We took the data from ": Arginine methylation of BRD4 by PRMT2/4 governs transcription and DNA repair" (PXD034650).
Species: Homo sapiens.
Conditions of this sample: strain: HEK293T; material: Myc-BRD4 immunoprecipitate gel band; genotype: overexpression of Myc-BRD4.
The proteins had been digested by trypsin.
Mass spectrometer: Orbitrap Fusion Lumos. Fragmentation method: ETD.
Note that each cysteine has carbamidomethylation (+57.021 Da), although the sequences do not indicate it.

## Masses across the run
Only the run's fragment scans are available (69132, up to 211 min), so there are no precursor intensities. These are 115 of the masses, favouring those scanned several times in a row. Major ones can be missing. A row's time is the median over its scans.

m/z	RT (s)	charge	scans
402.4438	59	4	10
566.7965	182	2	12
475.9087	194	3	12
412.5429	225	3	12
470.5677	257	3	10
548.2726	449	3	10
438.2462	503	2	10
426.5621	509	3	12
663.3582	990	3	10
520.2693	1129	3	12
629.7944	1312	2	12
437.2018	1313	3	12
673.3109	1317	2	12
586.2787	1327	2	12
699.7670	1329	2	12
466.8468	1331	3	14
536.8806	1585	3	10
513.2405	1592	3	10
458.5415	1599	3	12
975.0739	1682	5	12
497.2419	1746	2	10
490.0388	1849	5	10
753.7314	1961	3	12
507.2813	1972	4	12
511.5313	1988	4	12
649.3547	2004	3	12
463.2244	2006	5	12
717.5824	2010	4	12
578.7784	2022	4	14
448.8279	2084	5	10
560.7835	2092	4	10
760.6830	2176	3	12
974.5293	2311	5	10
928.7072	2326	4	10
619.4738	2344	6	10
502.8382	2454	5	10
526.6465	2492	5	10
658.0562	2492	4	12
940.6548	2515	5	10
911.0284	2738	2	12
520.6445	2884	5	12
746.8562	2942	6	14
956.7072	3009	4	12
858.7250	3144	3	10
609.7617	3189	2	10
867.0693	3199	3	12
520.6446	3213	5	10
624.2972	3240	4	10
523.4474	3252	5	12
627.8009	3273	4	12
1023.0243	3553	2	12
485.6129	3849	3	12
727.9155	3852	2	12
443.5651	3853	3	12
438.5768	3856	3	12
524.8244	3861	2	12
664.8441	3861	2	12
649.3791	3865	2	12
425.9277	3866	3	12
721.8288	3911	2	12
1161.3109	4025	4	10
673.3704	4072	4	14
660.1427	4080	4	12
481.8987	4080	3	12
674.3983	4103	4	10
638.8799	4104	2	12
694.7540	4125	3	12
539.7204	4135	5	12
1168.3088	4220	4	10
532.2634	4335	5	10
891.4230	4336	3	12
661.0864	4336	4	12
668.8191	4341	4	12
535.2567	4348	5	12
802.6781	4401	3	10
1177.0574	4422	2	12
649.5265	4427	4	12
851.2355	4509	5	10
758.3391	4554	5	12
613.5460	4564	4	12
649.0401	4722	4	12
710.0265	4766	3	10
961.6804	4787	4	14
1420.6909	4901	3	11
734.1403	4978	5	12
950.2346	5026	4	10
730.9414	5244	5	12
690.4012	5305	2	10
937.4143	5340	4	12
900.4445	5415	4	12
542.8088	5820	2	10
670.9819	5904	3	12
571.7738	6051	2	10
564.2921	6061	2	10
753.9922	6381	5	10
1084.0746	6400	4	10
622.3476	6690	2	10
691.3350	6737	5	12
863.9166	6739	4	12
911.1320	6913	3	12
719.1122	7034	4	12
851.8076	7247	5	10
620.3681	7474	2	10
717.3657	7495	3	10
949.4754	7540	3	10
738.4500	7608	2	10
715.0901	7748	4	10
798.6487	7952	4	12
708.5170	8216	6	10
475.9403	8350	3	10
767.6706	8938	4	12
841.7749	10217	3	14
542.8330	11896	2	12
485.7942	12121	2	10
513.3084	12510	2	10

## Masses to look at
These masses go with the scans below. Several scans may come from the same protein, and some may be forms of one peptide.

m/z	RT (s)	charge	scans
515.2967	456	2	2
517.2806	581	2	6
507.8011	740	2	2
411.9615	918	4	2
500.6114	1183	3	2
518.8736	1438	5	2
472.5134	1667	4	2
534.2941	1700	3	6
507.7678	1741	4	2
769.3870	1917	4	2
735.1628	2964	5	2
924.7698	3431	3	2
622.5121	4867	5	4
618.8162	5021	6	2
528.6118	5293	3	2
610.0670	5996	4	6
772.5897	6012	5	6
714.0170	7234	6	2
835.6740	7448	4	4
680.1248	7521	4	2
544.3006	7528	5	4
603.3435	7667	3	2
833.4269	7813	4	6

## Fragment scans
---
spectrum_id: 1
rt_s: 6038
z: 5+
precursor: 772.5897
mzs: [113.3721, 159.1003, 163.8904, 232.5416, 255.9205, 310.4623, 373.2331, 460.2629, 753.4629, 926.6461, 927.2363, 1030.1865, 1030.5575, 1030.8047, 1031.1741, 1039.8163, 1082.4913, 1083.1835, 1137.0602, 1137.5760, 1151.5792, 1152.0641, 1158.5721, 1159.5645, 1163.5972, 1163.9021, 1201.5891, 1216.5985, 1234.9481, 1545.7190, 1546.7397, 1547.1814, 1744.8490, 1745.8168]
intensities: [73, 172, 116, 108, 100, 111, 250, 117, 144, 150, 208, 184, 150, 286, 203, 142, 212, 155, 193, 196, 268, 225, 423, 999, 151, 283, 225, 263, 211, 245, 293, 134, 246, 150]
Sequence: no reliable match

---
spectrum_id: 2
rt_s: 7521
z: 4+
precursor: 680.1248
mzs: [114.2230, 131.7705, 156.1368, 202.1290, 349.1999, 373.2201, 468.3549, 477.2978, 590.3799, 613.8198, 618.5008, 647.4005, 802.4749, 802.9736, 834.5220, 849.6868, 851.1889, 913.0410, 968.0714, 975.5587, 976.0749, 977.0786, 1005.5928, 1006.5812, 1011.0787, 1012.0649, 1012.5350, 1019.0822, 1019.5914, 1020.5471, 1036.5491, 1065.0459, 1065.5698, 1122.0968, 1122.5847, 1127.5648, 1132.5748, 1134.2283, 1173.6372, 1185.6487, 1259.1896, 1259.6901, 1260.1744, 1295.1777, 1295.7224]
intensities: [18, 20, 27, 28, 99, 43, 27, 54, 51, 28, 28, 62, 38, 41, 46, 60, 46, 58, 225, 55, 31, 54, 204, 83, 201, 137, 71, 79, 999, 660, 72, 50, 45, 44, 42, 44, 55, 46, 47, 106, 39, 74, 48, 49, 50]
Sequence: LQNELDNVSTLLEEAEKKGIKFAK
Assignment confidence: high
Protein: Myosin-10 (MYH10, P35580)
Identified fragments:
z_2 202.1290
z_3 349.1999
c_3 373.2201
z_4 477.2978
z_5 590.3799
z_6 647.4005
c_18(2+) 1036.5491
z_21(2+) 1173.6372
c_21(2+) 1185.6487
c_22(2+) 1259.1896
c_22(2+) M+1 1259.6901

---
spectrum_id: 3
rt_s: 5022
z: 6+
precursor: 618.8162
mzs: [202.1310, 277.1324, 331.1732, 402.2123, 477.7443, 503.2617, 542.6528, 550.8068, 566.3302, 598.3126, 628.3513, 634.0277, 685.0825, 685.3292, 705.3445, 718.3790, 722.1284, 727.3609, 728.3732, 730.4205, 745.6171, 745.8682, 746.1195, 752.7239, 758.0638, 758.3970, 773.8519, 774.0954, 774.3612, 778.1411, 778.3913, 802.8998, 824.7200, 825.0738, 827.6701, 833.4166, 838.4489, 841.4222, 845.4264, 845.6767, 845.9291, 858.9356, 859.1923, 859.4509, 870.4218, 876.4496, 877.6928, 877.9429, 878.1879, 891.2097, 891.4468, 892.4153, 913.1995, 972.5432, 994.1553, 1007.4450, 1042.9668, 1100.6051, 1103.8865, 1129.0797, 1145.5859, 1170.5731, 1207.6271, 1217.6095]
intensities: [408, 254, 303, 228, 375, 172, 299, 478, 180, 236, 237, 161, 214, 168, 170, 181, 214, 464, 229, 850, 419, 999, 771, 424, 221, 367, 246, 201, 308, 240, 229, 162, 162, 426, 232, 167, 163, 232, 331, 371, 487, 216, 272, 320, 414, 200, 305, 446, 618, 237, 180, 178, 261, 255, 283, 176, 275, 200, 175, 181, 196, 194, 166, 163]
Sequence: MQAHIQDLEEQLDEEEGARQKLQLEKVTAEAK
Assignment confidence: high
Protein: Myosin-10 (MYH10, P35580)
Identified fragments:
z_2 202.1310
c_2 277.1324
z_3 331.1732
z_4 402.2123
c_8(2+) 477.7443
z_5 503.2617
z_14(3+) 542.6528
z_10(2+) 550.8068
z_15(3+) 566.3302
c_5 598.3126
z_17(3+) 628.3513
c_12(2+) 727.3609
z_7 730.4205
z_20(3+) 752.7239
c_22(3+) 870.4218
z_9 972.5432
z_10 1100.6051

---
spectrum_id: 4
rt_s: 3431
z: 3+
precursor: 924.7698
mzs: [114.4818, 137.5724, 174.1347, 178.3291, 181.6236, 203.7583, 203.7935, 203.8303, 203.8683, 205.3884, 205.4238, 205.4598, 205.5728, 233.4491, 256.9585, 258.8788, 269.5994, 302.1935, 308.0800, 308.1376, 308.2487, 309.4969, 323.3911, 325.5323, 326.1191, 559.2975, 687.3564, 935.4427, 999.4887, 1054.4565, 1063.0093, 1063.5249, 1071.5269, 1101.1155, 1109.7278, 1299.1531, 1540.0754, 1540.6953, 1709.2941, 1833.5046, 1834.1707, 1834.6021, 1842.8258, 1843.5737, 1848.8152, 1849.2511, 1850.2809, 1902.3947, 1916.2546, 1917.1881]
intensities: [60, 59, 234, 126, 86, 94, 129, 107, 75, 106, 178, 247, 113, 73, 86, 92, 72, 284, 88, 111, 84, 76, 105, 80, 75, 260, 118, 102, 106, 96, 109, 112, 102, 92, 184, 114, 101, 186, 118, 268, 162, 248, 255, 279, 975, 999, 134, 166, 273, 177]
Sequence: no reliable match

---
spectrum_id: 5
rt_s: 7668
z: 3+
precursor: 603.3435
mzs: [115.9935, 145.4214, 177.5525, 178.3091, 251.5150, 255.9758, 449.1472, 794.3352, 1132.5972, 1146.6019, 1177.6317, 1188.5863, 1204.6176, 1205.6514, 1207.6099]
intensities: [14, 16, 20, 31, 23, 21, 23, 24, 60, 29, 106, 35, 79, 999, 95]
Sequence: no confident match

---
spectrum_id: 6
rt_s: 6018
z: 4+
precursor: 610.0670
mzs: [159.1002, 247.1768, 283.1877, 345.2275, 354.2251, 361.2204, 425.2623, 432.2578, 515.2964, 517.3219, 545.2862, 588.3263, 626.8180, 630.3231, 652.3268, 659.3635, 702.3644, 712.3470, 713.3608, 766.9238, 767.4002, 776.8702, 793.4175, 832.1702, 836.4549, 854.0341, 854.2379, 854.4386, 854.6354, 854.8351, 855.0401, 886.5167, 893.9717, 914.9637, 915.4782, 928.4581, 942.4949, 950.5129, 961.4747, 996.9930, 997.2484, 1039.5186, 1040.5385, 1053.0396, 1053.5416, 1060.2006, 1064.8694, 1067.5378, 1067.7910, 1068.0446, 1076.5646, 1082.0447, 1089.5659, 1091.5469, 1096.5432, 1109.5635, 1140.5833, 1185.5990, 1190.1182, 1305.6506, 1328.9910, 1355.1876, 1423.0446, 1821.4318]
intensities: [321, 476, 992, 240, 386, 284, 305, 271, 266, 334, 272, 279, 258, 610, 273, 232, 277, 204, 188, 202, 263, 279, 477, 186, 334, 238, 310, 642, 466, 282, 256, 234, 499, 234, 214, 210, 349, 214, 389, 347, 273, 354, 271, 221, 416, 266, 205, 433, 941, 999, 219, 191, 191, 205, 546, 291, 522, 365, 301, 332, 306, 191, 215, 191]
Sequence: TKNRLQQELDDLTVDLDHQR
Assignment confidence: very high
Protein: Myosin-10 (MYH10, P35580)
Identified fragments:
z_1 159.1002
c_2 247.1768
c_3 361.2204
c_4 517.3219
z_5 652.3268
z_12(2+) 712.3470
z_13(2+) 776.8702
c_14(2+) 836.4549
c_7 886.5167
c_15(2+) 893.9717
c_16(2+) 950.5129
z_16(2+) 961.4747
z_17(2+) 1039.5186
c_18(2+) 1076.5646
z_18(2+) 1096.5432
c_19(2+) 1140.5833

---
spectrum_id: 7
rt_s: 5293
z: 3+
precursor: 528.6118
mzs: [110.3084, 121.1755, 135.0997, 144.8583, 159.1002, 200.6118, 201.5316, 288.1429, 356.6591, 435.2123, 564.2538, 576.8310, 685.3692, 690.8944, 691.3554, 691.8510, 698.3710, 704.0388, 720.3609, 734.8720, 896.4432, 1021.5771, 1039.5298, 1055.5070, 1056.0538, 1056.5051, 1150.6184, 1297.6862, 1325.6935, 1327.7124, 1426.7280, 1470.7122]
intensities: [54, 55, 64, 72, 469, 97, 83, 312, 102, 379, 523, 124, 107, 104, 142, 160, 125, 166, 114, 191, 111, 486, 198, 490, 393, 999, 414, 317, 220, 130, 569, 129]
Sequence: VSGLAGSIYREFER
Assignment confidence: very high
Protein: C-Jun-amino-terminal kinase-interacting protein 4 (SPAG9, O60271) (or a close relative)
Identified fragments:
z_1 159.1002
z_2 288.1429
z_3 435.2123
z_4 564.2538
z_12(2+) 691.3554
z_12(2+) M+1 691.8510
z_5 720.3609
z_13(2+) 734.8720
c_10 1021.5771
c_11 1150.6184
c_12 1297.6862
z_11+H 1325.6935
c_13 1426.7280

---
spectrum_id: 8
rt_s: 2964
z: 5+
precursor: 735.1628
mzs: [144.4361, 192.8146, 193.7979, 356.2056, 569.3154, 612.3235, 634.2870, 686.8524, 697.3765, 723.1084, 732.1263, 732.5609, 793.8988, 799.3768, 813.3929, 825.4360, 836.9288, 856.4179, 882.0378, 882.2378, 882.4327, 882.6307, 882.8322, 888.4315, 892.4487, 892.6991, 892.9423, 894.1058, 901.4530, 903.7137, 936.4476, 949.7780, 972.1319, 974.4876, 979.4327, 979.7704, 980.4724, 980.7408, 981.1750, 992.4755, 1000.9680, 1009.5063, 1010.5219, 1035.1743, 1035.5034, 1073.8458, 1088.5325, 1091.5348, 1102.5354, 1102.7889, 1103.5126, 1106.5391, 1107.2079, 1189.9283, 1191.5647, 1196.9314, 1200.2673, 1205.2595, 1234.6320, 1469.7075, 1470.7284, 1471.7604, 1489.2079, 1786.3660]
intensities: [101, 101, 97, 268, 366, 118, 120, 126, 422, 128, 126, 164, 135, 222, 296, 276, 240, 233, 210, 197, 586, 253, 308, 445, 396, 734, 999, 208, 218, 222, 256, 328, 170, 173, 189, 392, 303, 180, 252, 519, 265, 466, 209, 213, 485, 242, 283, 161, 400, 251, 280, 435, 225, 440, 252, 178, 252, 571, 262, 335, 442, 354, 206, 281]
Sequence: unknown

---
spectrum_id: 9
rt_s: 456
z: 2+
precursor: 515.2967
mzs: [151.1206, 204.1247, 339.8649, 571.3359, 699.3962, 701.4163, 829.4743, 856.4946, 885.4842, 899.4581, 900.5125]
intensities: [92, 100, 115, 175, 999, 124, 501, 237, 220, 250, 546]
Sequence: KWQQLQAK
Assignment confidence: very high
Protein: Pre-mRNA-processing-splicing factor 8 (PRPF8, Q6P2Q9)
Identified fragments:
z_5 571.3359
z_6 699.3962
c_5 701.4163
c_6 829.4743
z_7 885.4842
c_7 900.5125

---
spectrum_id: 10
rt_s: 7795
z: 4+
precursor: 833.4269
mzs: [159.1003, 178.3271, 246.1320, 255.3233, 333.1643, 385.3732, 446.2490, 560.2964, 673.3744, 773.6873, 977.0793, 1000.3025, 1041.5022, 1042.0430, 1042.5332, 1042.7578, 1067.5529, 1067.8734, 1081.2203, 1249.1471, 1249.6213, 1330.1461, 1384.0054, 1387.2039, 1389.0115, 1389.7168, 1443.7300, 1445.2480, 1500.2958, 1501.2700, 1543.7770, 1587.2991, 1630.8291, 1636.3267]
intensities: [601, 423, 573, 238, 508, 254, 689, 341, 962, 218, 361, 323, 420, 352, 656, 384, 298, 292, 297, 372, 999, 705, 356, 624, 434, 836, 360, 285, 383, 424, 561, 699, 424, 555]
Sequence: DAASLESQLQDTQELLQEETRQKLNLSSR
Assignment confidence: low
Protein: Myosin-10 (MYH10, P35580), if the peptide is right
Identified fragments:
z_1 159.1003
z_2 246.1320
z_3 333.1643
z_4 446.2490
z_5 560.2964
z_6 673.3744
c_25(2+) 1443.7300
c_27(2+) 1543.7770
c_28(2+) 1587.2991

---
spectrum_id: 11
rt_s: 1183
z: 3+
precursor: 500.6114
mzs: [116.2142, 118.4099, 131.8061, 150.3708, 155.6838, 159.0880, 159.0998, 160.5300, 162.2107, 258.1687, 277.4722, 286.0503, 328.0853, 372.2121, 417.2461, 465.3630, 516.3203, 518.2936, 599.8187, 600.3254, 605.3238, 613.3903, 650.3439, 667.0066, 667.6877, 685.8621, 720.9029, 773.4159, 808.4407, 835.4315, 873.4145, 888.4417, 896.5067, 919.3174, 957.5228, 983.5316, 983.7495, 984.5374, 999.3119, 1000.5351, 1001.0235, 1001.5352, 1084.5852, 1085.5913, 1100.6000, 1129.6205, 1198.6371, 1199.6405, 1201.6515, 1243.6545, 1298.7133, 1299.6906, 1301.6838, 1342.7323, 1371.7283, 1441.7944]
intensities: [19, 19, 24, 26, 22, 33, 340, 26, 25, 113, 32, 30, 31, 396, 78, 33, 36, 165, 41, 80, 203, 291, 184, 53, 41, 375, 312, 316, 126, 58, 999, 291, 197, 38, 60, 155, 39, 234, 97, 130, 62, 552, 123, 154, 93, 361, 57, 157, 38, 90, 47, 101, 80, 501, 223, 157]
Sequence: LATNTSAPDLKNVR
Assignment confidence: very high
Protein: Microtubule-associated protein 4 (MAP4, P27816)
Identified fragments:
z_1 159.0998
z_2 258.1687
z_3 372.2121
c_4 417.2461
c_5 518.2936
z_11(2+) 599.8187
c_6 605.3238
z_5 613.3903
z_12(2+) 650.3439
z_13(2+) 685.8621
c_8 773.4159
c_9 888.4417
z_8 896.5067
z_9 983.5316
c_10 1001.5352
z_10 1084.5852
z_10+H 1085.5913
y_10 1100.6000
c_11 1129.6205
z_11 1198.6371
z_11+H 1199.6405
c_12 1243.6545
c_13 1342.7323
z_13+H 1371.7283

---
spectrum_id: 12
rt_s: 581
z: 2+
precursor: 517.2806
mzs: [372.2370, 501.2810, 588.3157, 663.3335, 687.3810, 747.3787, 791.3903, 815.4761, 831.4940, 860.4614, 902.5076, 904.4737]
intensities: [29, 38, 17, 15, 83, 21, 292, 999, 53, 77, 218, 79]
Sequence: DSKVSLQEK
Assignment confidence: very high
Protein: Melanoma antigen recognized by T-cells 1 (MLANA, Q16655)
Identified fragments:
z_4 501.2810
z_5 588.3157
z_6 687.3810
z_7 815.4761
y_7 831.4940
z_8 902.5076
c_8 904.4737

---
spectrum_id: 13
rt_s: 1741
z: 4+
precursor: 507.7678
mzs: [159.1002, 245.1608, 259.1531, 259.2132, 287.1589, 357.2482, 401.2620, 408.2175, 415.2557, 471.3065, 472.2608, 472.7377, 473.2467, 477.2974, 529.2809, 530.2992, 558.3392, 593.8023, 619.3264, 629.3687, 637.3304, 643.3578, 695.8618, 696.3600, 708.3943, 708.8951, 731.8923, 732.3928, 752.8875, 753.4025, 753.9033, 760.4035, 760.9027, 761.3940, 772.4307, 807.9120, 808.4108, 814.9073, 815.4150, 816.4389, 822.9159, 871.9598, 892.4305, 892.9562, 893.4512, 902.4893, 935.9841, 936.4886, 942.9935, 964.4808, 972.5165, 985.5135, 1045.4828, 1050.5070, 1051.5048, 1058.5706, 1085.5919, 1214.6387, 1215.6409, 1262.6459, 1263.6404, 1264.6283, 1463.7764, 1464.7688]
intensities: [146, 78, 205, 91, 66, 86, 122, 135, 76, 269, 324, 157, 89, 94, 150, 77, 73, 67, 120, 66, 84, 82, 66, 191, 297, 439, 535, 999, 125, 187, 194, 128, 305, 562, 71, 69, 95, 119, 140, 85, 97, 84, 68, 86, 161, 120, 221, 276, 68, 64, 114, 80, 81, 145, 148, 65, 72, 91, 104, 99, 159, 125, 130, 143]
Sequence: QVRELEAELEDERKQR
Assignment confidence: very high
Protein: Myosin-10 (MYH10, P35580)
Identified fragments:
z_1 159.1002
c_2 245.1608
z_2 287.1589
c_3 401.2620
z_6(2+) 408.2175
z_3 415.2557
z_7(2+) 472.7377
z_8(2+) 529.2809
c_4 530.2992
z_9(2+) 593.8023
c_6 772.4307
c_13(2+) 807.9120
c_13(2+) M+1 808.4108
z_13(2+) 814.9073
z_6 815.4150
z_6+H 816.4389
c_14(2+) 871.9598
z_14(2+) 892.9562
z_14(2+) M+1 893.4512
c_15(2+) 935.9841
c_15(2+) M+1 936.4886
c_8 972.5165
c_9 1085.5919
c_10 1214.6387
c_10 M+1 1215.6409

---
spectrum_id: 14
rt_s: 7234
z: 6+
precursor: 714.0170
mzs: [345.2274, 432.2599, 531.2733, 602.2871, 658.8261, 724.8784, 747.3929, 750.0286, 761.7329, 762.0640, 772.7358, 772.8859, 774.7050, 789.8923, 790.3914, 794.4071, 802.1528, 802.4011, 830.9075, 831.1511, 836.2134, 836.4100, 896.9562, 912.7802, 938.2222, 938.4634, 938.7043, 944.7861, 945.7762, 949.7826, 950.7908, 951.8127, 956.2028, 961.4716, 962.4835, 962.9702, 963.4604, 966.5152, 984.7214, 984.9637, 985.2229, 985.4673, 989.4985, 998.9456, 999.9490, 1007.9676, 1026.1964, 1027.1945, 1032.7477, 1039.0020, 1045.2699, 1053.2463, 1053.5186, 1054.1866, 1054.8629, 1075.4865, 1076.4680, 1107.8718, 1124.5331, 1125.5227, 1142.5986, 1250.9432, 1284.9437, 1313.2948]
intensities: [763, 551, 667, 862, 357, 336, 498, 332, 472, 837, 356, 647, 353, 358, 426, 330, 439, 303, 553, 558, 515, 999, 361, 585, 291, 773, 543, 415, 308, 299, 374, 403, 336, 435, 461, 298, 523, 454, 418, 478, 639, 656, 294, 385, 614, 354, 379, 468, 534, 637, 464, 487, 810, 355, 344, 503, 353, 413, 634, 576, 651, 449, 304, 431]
Sequence: not identified

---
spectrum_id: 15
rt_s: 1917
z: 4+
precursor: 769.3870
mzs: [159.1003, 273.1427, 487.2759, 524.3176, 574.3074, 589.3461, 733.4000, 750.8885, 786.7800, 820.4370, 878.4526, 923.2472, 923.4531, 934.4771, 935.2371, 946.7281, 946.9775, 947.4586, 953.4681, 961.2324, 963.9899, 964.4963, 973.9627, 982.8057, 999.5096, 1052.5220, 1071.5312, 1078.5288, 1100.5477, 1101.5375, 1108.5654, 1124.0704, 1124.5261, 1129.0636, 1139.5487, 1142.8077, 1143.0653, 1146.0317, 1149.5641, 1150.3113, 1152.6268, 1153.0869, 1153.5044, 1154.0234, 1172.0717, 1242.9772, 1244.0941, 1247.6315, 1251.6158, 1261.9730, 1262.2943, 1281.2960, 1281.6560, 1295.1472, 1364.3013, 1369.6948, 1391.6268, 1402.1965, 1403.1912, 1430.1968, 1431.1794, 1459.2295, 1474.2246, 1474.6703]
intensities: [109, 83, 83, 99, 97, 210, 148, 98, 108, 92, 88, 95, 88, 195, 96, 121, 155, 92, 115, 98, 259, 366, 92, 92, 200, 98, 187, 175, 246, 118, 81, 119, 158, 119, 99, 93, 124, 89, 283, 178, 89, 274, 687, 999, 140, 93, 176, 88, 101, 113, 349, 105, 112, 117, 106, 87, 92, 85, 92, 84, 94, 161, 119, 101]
Sequence: LSWGKGSSGGSGAKPSDAASEAARPATSTLNR
Assignment confidence: high
Protein: Eukaryotic translation initiation factor 4 gamma 1 (EIF4G1, Q04637)
Identified fragments:
z_1 159.1003
z_2 273.1427
z_4 487.2759
z_5 574.3074
c_5 589.3461
c_7 733.4000
c_8 820.4370
c_10 934.4771
z_30(3+) 953.4681
z_19(2+) 963.9899
z_19(2+) M+1 964.4963
z_20(2+) 999.5096
z_22(2+) 1071.5312
c_12 1078.5288
c_13 1149.5641
z_25(2+) 1172.0717
z_27(2+) 1244.0941
c_27(2+) 1251.6158
c_28(2+) 1295.1472
c_30(2+) 1402.1965
c_31(2+) 1459.2295

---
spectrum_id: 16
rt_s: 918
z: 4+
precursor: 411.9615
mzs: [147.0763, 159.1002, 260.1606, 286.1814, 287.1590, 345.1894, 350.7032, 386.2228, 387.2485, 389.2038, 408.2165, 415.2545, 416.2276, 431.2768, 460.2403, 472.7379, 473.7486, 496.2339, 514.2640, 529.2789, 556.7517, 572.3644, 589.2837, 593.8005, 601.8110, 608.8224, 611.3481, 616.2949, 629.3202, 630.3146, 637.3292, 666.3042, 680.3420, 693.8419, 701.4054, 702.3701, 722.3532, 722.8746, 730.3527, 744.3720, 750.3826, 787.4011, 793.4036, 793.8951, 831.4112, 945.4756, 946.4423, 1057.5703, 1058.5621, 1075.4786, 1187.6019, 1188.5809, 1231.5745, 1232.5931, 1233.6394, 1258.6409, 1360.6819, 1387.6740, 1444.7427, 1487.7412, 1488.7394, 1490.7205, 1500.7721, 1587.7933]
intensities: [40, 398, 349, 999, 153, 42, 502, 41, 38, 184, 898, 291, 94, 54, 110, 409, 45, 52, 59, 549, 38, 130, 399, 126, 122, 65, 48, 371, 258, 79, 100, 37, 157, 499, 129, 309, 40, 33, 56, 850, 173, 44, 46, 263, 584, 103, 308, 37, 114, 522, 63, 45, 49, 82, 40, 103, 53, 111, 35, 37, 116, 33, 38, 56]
Compared with scan 13, the neutral mass is about 383.23 Da lighter. The peaks in common include that scan's z_1, z_2, z_3, z_6(2+), z_7(2+), z_8(2+) and z_9(2+). Moved by the same mass: that scan's c_4 to 147.0763 (c_1 here), c_6 to 389.2038 (c_3 here), c_8 to 589.2837 (c_5 here), c_9 to 702.3701 (c_6 here), c_10 to 831.4112 (c_7 here).
Sequence: ELEAELEDERKQR
Assignment confidence: very high
Protein: Myosin-10 (MYH10, P35580)
Identified fragments:
c_1 147.0763
z_1 159.1002
c_2 260.1606
z_4(2+) 286.1814
z_2 287.1590
z_5(2+) 350.7032
c_3 389.2038
z_6(2+) 408.2165
z_3 415.2545
c_4 460.2403
z_7(2+) 472.7379
z_8(2+) 529.2789
z_4+H 572.3644
c_5 589.2837
z_9(2+) 593.8005
c_10(2+) 616.2949
z_10(2+) 629.3202
c_11(2+) 680.3420
z_11(2+) 693.8419
z_5+H 701.4054
c_6 702.3701
c_12(2+) 744.3720
z_12(2+) 750.3826
c_7 831.4112
z_7+H 945.4756
c_8 946.4423
z_8+H 1058.5621
c_9 1075.4786
z_9+H 1187.6019
c_10 1231.5745
z_10+H 1258.6409
c_12 1487.7412
z_12+H 1500.7721

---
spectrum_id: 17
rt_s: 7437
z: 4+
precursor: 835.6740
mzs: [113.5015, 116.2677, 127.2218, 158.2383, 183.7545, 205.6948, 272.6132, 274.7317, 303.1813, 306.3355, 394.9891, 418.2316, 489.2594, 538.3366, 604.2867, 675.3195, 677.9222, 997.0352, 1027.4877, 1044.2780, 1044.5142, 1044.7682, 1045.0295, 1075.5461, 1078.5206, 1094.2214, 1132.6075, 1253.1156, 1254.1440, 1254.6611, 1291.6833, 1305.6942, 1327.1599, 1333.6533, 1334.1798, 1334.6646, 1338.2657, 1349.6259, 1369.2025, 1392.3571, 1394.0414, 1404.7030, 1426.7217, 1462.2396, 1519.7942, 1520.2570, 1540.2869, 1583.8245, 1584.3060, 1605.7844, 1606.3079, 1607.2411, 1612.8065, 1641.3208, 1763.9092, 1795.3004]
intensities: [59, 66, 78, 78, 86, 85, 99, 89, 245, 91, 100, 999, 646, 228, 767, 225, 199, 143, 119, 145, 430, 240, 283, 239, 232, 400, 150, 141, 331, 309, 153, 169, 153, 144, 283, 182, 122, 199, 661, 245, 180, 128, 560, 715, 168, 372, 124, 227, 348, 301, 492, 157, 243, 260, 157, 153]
Sequence: TGLEDPERYLFVDRAVIYNPATQADWTAK
Assignment confidence: high
Protein: Myosin-10 (MYH10, P35580)
Identified fragments:
z_3 303.1813
c_4 418.2316
z_4 489.2594
z_5 604.2867
z_6 675.3195
z_19(2+) 1075.5461
c_9 1078.5206
z_22(2+) 1291.6833
z_12 1349.6259
c_24(2+) 1369.2025
z_24(2+) 1404.7030
c_25(2+) 1426.7217
z_25(2+) 1462.2396
c_28(2+) 1605.7844

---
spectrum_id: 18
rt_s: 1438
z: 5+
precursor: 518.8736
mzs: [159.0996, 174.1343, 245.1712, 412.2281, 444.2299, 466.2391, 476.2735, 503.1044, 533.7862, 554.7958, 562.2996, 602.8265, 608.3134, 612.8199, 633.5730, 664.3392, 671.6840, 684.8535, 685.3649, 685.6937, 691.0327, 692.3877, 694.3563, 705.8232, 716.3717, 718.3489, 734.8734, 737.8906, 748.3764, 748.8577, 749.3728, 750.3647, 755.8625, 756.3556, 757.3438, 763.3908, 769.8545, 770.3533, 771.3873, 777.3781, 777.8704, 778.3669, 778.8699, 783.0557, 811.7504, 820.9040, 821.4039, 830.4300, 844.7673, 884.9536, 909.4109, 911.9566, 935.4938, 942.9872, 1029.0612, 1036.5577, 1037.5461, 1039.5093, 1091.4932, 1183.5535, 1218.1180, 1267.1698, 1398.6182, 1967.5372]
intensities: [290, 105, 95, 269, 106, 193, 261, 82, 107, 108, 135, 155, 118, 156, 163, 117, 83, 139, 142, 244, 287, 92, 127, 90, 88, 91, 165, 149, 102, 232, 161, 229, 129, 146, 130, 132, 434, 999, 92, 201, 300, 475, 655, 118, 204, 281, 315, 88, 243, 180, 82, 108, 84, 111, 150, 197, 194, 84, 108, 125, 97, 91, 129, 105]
Sequence: RAIVHDNKDGTYAVTYIPDKTGR
Assignment confidence: high
Protein: Filamin-B (FLNB, O75369)
Identified fragments:
z_1 159.0996
c_1 174.1343
c_2 245.1712
c_7(2+) 412.2281
c_8(2+) 476.2735
c_9(2+) 533.7862
c_10(2+) 562.2996
z_11(2+) 602.8265
c_11(2+) 612.8199
c_12(2+) 694.3563
c_19(3+) 716.3717
z_13(2+) 734.8734
z_14(2+) 763.3908
z_21(3+) 783.0557
c_22(3+) 811.7504
z_15(2+) 820.9040
z_15(2+) M+1 821.4039
z_16(2+) 884.9536

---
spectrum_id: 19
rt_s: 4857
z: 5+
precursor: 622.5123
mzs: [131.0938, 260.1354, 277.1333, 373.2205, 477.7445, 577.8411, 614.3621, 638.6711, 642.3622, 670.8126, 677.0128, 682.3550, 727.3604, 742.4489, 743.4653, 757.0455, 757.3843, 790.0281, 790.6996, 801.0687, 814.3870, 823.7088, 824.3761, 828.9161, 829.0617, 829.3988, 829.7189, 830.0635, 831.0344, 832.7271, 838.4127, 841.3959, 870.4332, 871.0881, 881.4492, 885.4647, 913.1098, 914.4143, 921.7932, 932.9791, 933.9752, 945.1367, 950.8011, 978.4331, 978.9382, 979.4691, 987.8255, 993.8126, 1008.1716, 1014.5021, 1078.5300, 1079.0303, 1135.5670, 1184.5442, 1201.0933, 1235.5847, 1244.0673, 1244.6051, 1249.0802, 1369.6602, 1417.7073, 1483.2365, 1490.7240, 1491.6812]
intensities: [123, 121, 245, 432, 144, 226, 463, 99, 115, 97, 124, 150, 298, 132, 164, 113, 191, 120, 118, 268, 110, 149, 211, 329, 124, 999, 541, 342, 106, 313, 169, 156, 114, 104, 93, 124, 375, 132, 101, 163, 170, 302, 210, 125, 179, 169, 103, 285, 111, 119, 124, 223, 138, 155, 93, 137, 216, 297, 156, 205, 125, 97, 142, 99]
Relative to scan 3, this peptide measures about 599.33 Da lighter. The peaks in common include that scan's c_2, c_8(2+), c_12(2+) and c_22(3+). Shifted by that mass: scan 3's z_7 to 131.0938 (z_1 here), z_9 to 373.2205 (z_3 here).
Sequence: MQAHIQDLEEQLDEEEGARQKLQLEK
Assignment confidence: very high
Protein: Myosin-10 (MYH10, P35580)
Identified fragments:
z_1 131.0938
z_2 260.1354
c_2 277.1333
z_3 373.2205
c_8(2+) 477.7445
z_10(2+) 577.8411
z_5 614.3621
z_11(2+) 642.3622
c_11(2+) 670.8126
c_12(2+) 727.3604
z_6 742.4489
z_6+H 743.4653
z_19(3+) 757.0455
z_19(3+) M+1 757.3843
c_20(3+) 790.0281
z_14(2+) 828.9161
c_21(3+) 832.7271
c_7 841.3959
c_22(3+) 870.4332
z_15(2+) 885.4647
c_23(3+) 913.1098
z_24(3+) 945.1367
c_24(3+) 950.8011
c_16(2+) 978.4331
c_16(2+) M+1 978.9382
z_25(3+) 987.8255
c_25(3+) 993.8126
z_18(2+) 1078.5300
z_18(2+) M+1 1079.0303
c_20(2+) 1184.5442

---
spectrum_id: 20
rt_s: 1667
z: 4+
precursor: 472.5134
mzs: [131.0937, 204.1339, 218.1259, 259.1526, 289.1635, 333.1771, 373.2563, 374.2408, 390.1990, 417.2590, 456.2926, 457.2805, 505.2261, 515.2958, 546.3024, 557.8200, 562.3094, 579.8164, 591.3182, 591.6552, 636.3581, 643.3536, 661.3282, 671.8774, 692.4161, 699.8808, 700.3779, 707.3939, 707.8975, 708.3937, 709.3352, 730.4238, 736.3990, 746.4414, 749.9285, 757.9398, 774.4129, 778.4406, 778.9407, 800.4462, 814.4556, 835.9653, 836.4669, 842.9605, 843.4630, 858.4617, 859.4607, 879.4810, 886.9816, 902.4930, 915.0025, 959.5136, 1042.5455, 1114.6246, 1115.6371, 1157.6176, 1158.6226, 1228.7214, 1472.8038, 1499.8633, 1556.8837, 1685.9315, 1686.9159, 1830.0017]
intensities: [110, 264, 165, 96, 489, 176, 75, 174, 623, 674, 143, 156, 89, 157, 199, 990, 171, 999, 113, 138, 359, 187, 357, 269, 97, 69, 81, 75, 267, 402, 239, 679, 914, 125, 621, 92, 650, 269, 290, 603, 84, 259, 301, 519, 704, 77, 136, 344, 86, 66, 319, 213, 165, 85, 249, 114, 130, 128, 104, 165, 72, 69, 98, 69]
Sequence: VSEGDRLRVELAEKASK
Assignment confidence: very high
Protein: Myosin-10 (MYH10, P35580)
Identified fragments:
z_1 131.0937
c_2 204.1339
z_2 218.1259
z_3 289.1635
c_3 333.1771
c_4 390.1990
z_4 417.2590
c_5 505.2261
c_9(2+) 515.2958
z_5 546.3024
z_10(2+) 557.8200
z_15(3+) 562.3094
c_10(2+) 579.8164
z_16(3+) 591.3182
z_16(3+) M+1 591.6552
c_11(2+) 636.3581
c_6 661.3282
c_12(2+) 671.8774
z_12(2+) 692.4161
z_7 730.4238
c_13(2+) 736.3990
y_7 746.4414
z_13(2+) 749.9285
c_7 774.4129
z_14(2+) 778.4406
z_14(2+) M+1 778.9407
c_14(2+) 800.4462
c_15(2+) 835.9653
c_15(2+) M+1 836.4669
z_15(2+) 842.9605
z_15(2+) M+1 843.4630
z_8 859.4607
c_16(2+) 879.4810
z_10+H 1115.6371
c_10-H 1157.6176
c_10 1158.6226
z_11+H 1228.7214
z_13+H 1499.8633
z_14+H 1556.8837
z_15+H 1685.9315

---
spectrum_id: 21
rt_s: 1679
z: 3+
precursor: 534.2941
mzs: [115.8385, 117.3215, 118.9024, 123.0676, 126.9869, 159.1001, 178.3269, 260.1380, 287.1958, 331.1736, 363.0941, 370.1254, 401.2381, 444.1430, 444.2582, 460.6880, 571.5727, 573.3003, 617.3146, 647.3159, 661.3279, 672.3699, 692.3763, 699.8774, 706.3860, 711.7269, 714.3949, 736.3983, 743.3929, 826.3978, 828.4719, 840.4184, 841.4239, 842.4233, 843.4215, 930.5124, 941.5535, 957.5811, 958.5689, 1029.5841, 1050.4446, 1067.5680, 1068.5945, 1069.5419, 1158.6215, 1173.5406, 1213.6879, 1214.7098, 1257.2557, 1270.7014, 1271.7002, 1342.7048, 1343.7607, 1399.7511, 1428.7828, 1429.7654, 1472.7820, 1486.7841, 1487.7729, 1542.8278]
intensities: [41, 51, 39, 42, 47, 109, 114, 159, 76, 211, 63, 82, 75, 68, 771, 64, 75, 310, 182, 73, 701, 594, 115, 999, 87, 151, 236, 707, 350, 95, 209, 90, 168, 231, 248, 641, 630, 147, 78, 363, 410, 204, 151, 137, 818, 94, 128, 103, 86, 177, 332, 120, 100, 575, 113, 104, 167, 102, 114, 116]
Against scan 20, the neutral mass is about 286.16 Da lighter. Shared peaks include scan 20's c_6, c_10 and c_13(2+). Moved by the same mass, divided by the ion's charge: scan 20's z_5 to 260.1380 (z_2 here), z_7 to 444.2582 (z_4 here), z_8 to 573.3003 (z_5 here), z_15(2+) to 699.8774 (z_12(2+) here).
Sequence: VSEGDRLRVELAEK
Assignment confidence: very high
Protein: Myosin-10 (MYH10, P35580)
Identified fragments:
z_2 260.1380
z_3 331.1736
z_4 444.2582
z_5 573.3003
c_6 661.3279
z_6 672.3699
z_12(2+) 699.8774
c_13(2+) 736.3983
z_13(2+) 743.3929
z_7 828.4719
c_8 930.5124
z_8 941.5535
c_9 1029.5841
c_10 1158.6215
z_10+H 1213.6879
c_11-H 1270.7014
c_11 1271.7002
z_12+H 1399.7511
z_13+H 1486.7841

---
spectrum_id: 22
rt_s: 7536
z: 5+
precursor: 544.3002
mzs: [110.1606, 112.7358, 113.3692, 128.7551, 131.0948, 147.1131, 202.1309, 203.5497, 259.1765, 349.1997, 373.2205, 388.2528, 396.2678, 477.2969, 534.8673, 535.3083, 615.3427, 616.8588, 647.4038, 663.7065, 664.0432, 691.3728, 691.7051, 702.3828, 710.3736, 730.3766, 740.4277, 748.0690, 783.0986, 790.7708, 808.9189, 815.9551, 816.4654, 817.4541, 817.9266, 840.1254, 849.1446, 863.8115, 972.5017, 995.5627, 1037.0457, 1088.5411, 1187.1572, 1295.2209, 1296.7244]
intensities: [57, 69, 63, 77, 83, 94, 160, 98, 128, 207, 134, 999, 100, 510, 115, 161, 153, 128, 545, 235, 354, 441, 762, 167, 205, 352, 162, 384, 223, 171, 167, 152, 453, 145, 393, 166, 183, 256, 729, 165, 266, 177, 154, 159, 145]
The same neutral mass as scan 2, at another charge and at about the same time. Shared peaks include that scan's c_3, z_2, z_3, z_4 and z_6.
Sequence: LQNELDNVSTLLEEAEKKGIKFAK
Assignment confidence: very high
Protein: Myosin-10 (MYH10, P35580)
Identified fragments:
z_1 131.0948
y_1 147.1131
z_2 202.1309
c_2 259.1765
z_3 349.1997
c_3 373.2205
z_7(2+) 388.2528
z_4 477.2969
c_5 615.3427
z_11(2+) 616.8588
z_6 647.4038
z_18(3+) 663.7065
z_18(3+) M+1 664.0432
c_18(3+) 691.3728
c_18(3+) M+1 691.7051
c_19(3+) 710.3736
c_6 730.3766
c_20(3+) 748.0690
c_21(3+) 790.7708
c_17(2+) 972.5017

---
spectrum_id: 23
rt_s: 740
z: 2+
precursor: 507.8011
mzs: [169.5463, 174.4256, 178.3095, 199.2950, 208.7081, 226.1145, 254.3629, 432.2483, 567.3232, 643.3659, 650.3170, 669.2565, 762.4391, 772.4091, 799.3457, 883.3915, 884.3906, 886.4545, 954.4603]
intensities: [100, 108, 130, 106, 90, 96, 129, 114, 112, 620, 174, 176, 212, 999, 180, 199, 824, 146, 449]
Sequence: unidentified

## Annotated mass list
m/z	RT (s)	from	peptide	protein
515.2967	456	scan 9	KWQQLQAK	PRPF8
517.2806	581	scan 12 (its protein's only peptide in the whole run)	DSKVSLQEK	MLANA (rests on one peptide)
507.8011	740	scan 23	unlabelled	-
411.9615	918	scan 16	ELEAELEDERKQR	MYH10
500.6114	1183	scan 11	LATNTSAPDLKNVR	MAP4
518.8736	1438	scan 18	RAIVHDNKDGTYAVTYIPDKTGR	FLNB
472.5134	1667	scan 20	VSEGDRLRVELAEKASK	MYH10
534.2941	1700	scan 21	VSEGDRLRVELAEK	MYH10
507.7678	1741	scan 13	QVRELEAELEDERKQR	MYH10
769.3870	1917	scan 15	LSWGKGSSGGSGAKPSDAASEAARPATSTLNR	EIF4G1
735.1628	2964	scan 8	unlabelled	-
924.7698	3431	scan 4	unlabelled	-
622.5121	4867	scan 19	MQAHIQDLEEQLDEEEGARQKLQLEK	MYH10
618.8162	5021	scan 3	MQAHIQDLEEQLDEEEGARQKLQLEKVTAEAK	MYH10
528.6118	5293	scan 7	VSGLAGSIYREFER	SPAG9 (or a close relative)
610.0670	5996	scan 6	TKNRLQQELDDLTVDLDHQR	MYH10
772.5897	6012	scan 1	unlabelled	-
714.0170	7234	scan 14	unlabelled	-
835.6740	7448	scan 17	TGLEDPERYLFVDRAVIYNPATQADWTAK	MYH10
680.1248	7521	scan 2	LQNELDNVSTLLEEAEKKGIKFAK	MYH10
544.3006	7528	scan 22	LQNELDNVSTLLEEAEKKGIKFAK	MYH10
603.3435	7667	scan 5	unlabelled	-
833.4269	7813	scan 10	DAASLESQLQDTQELLQEETRQKLNLSSR (uncertain)	MYH10, if the peptide is right

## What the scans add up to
- Scans 2, 3, 6, 13, 16, 17, 19, 20, 21 and 22: 9 peptides of Myosin-10 (MYH10, P35580). These scans cover residues 5-33, 948-979, 1268-1308, 1421-1440 and 1597-1612 of its 1976 residues. Scan 10 may belong here too.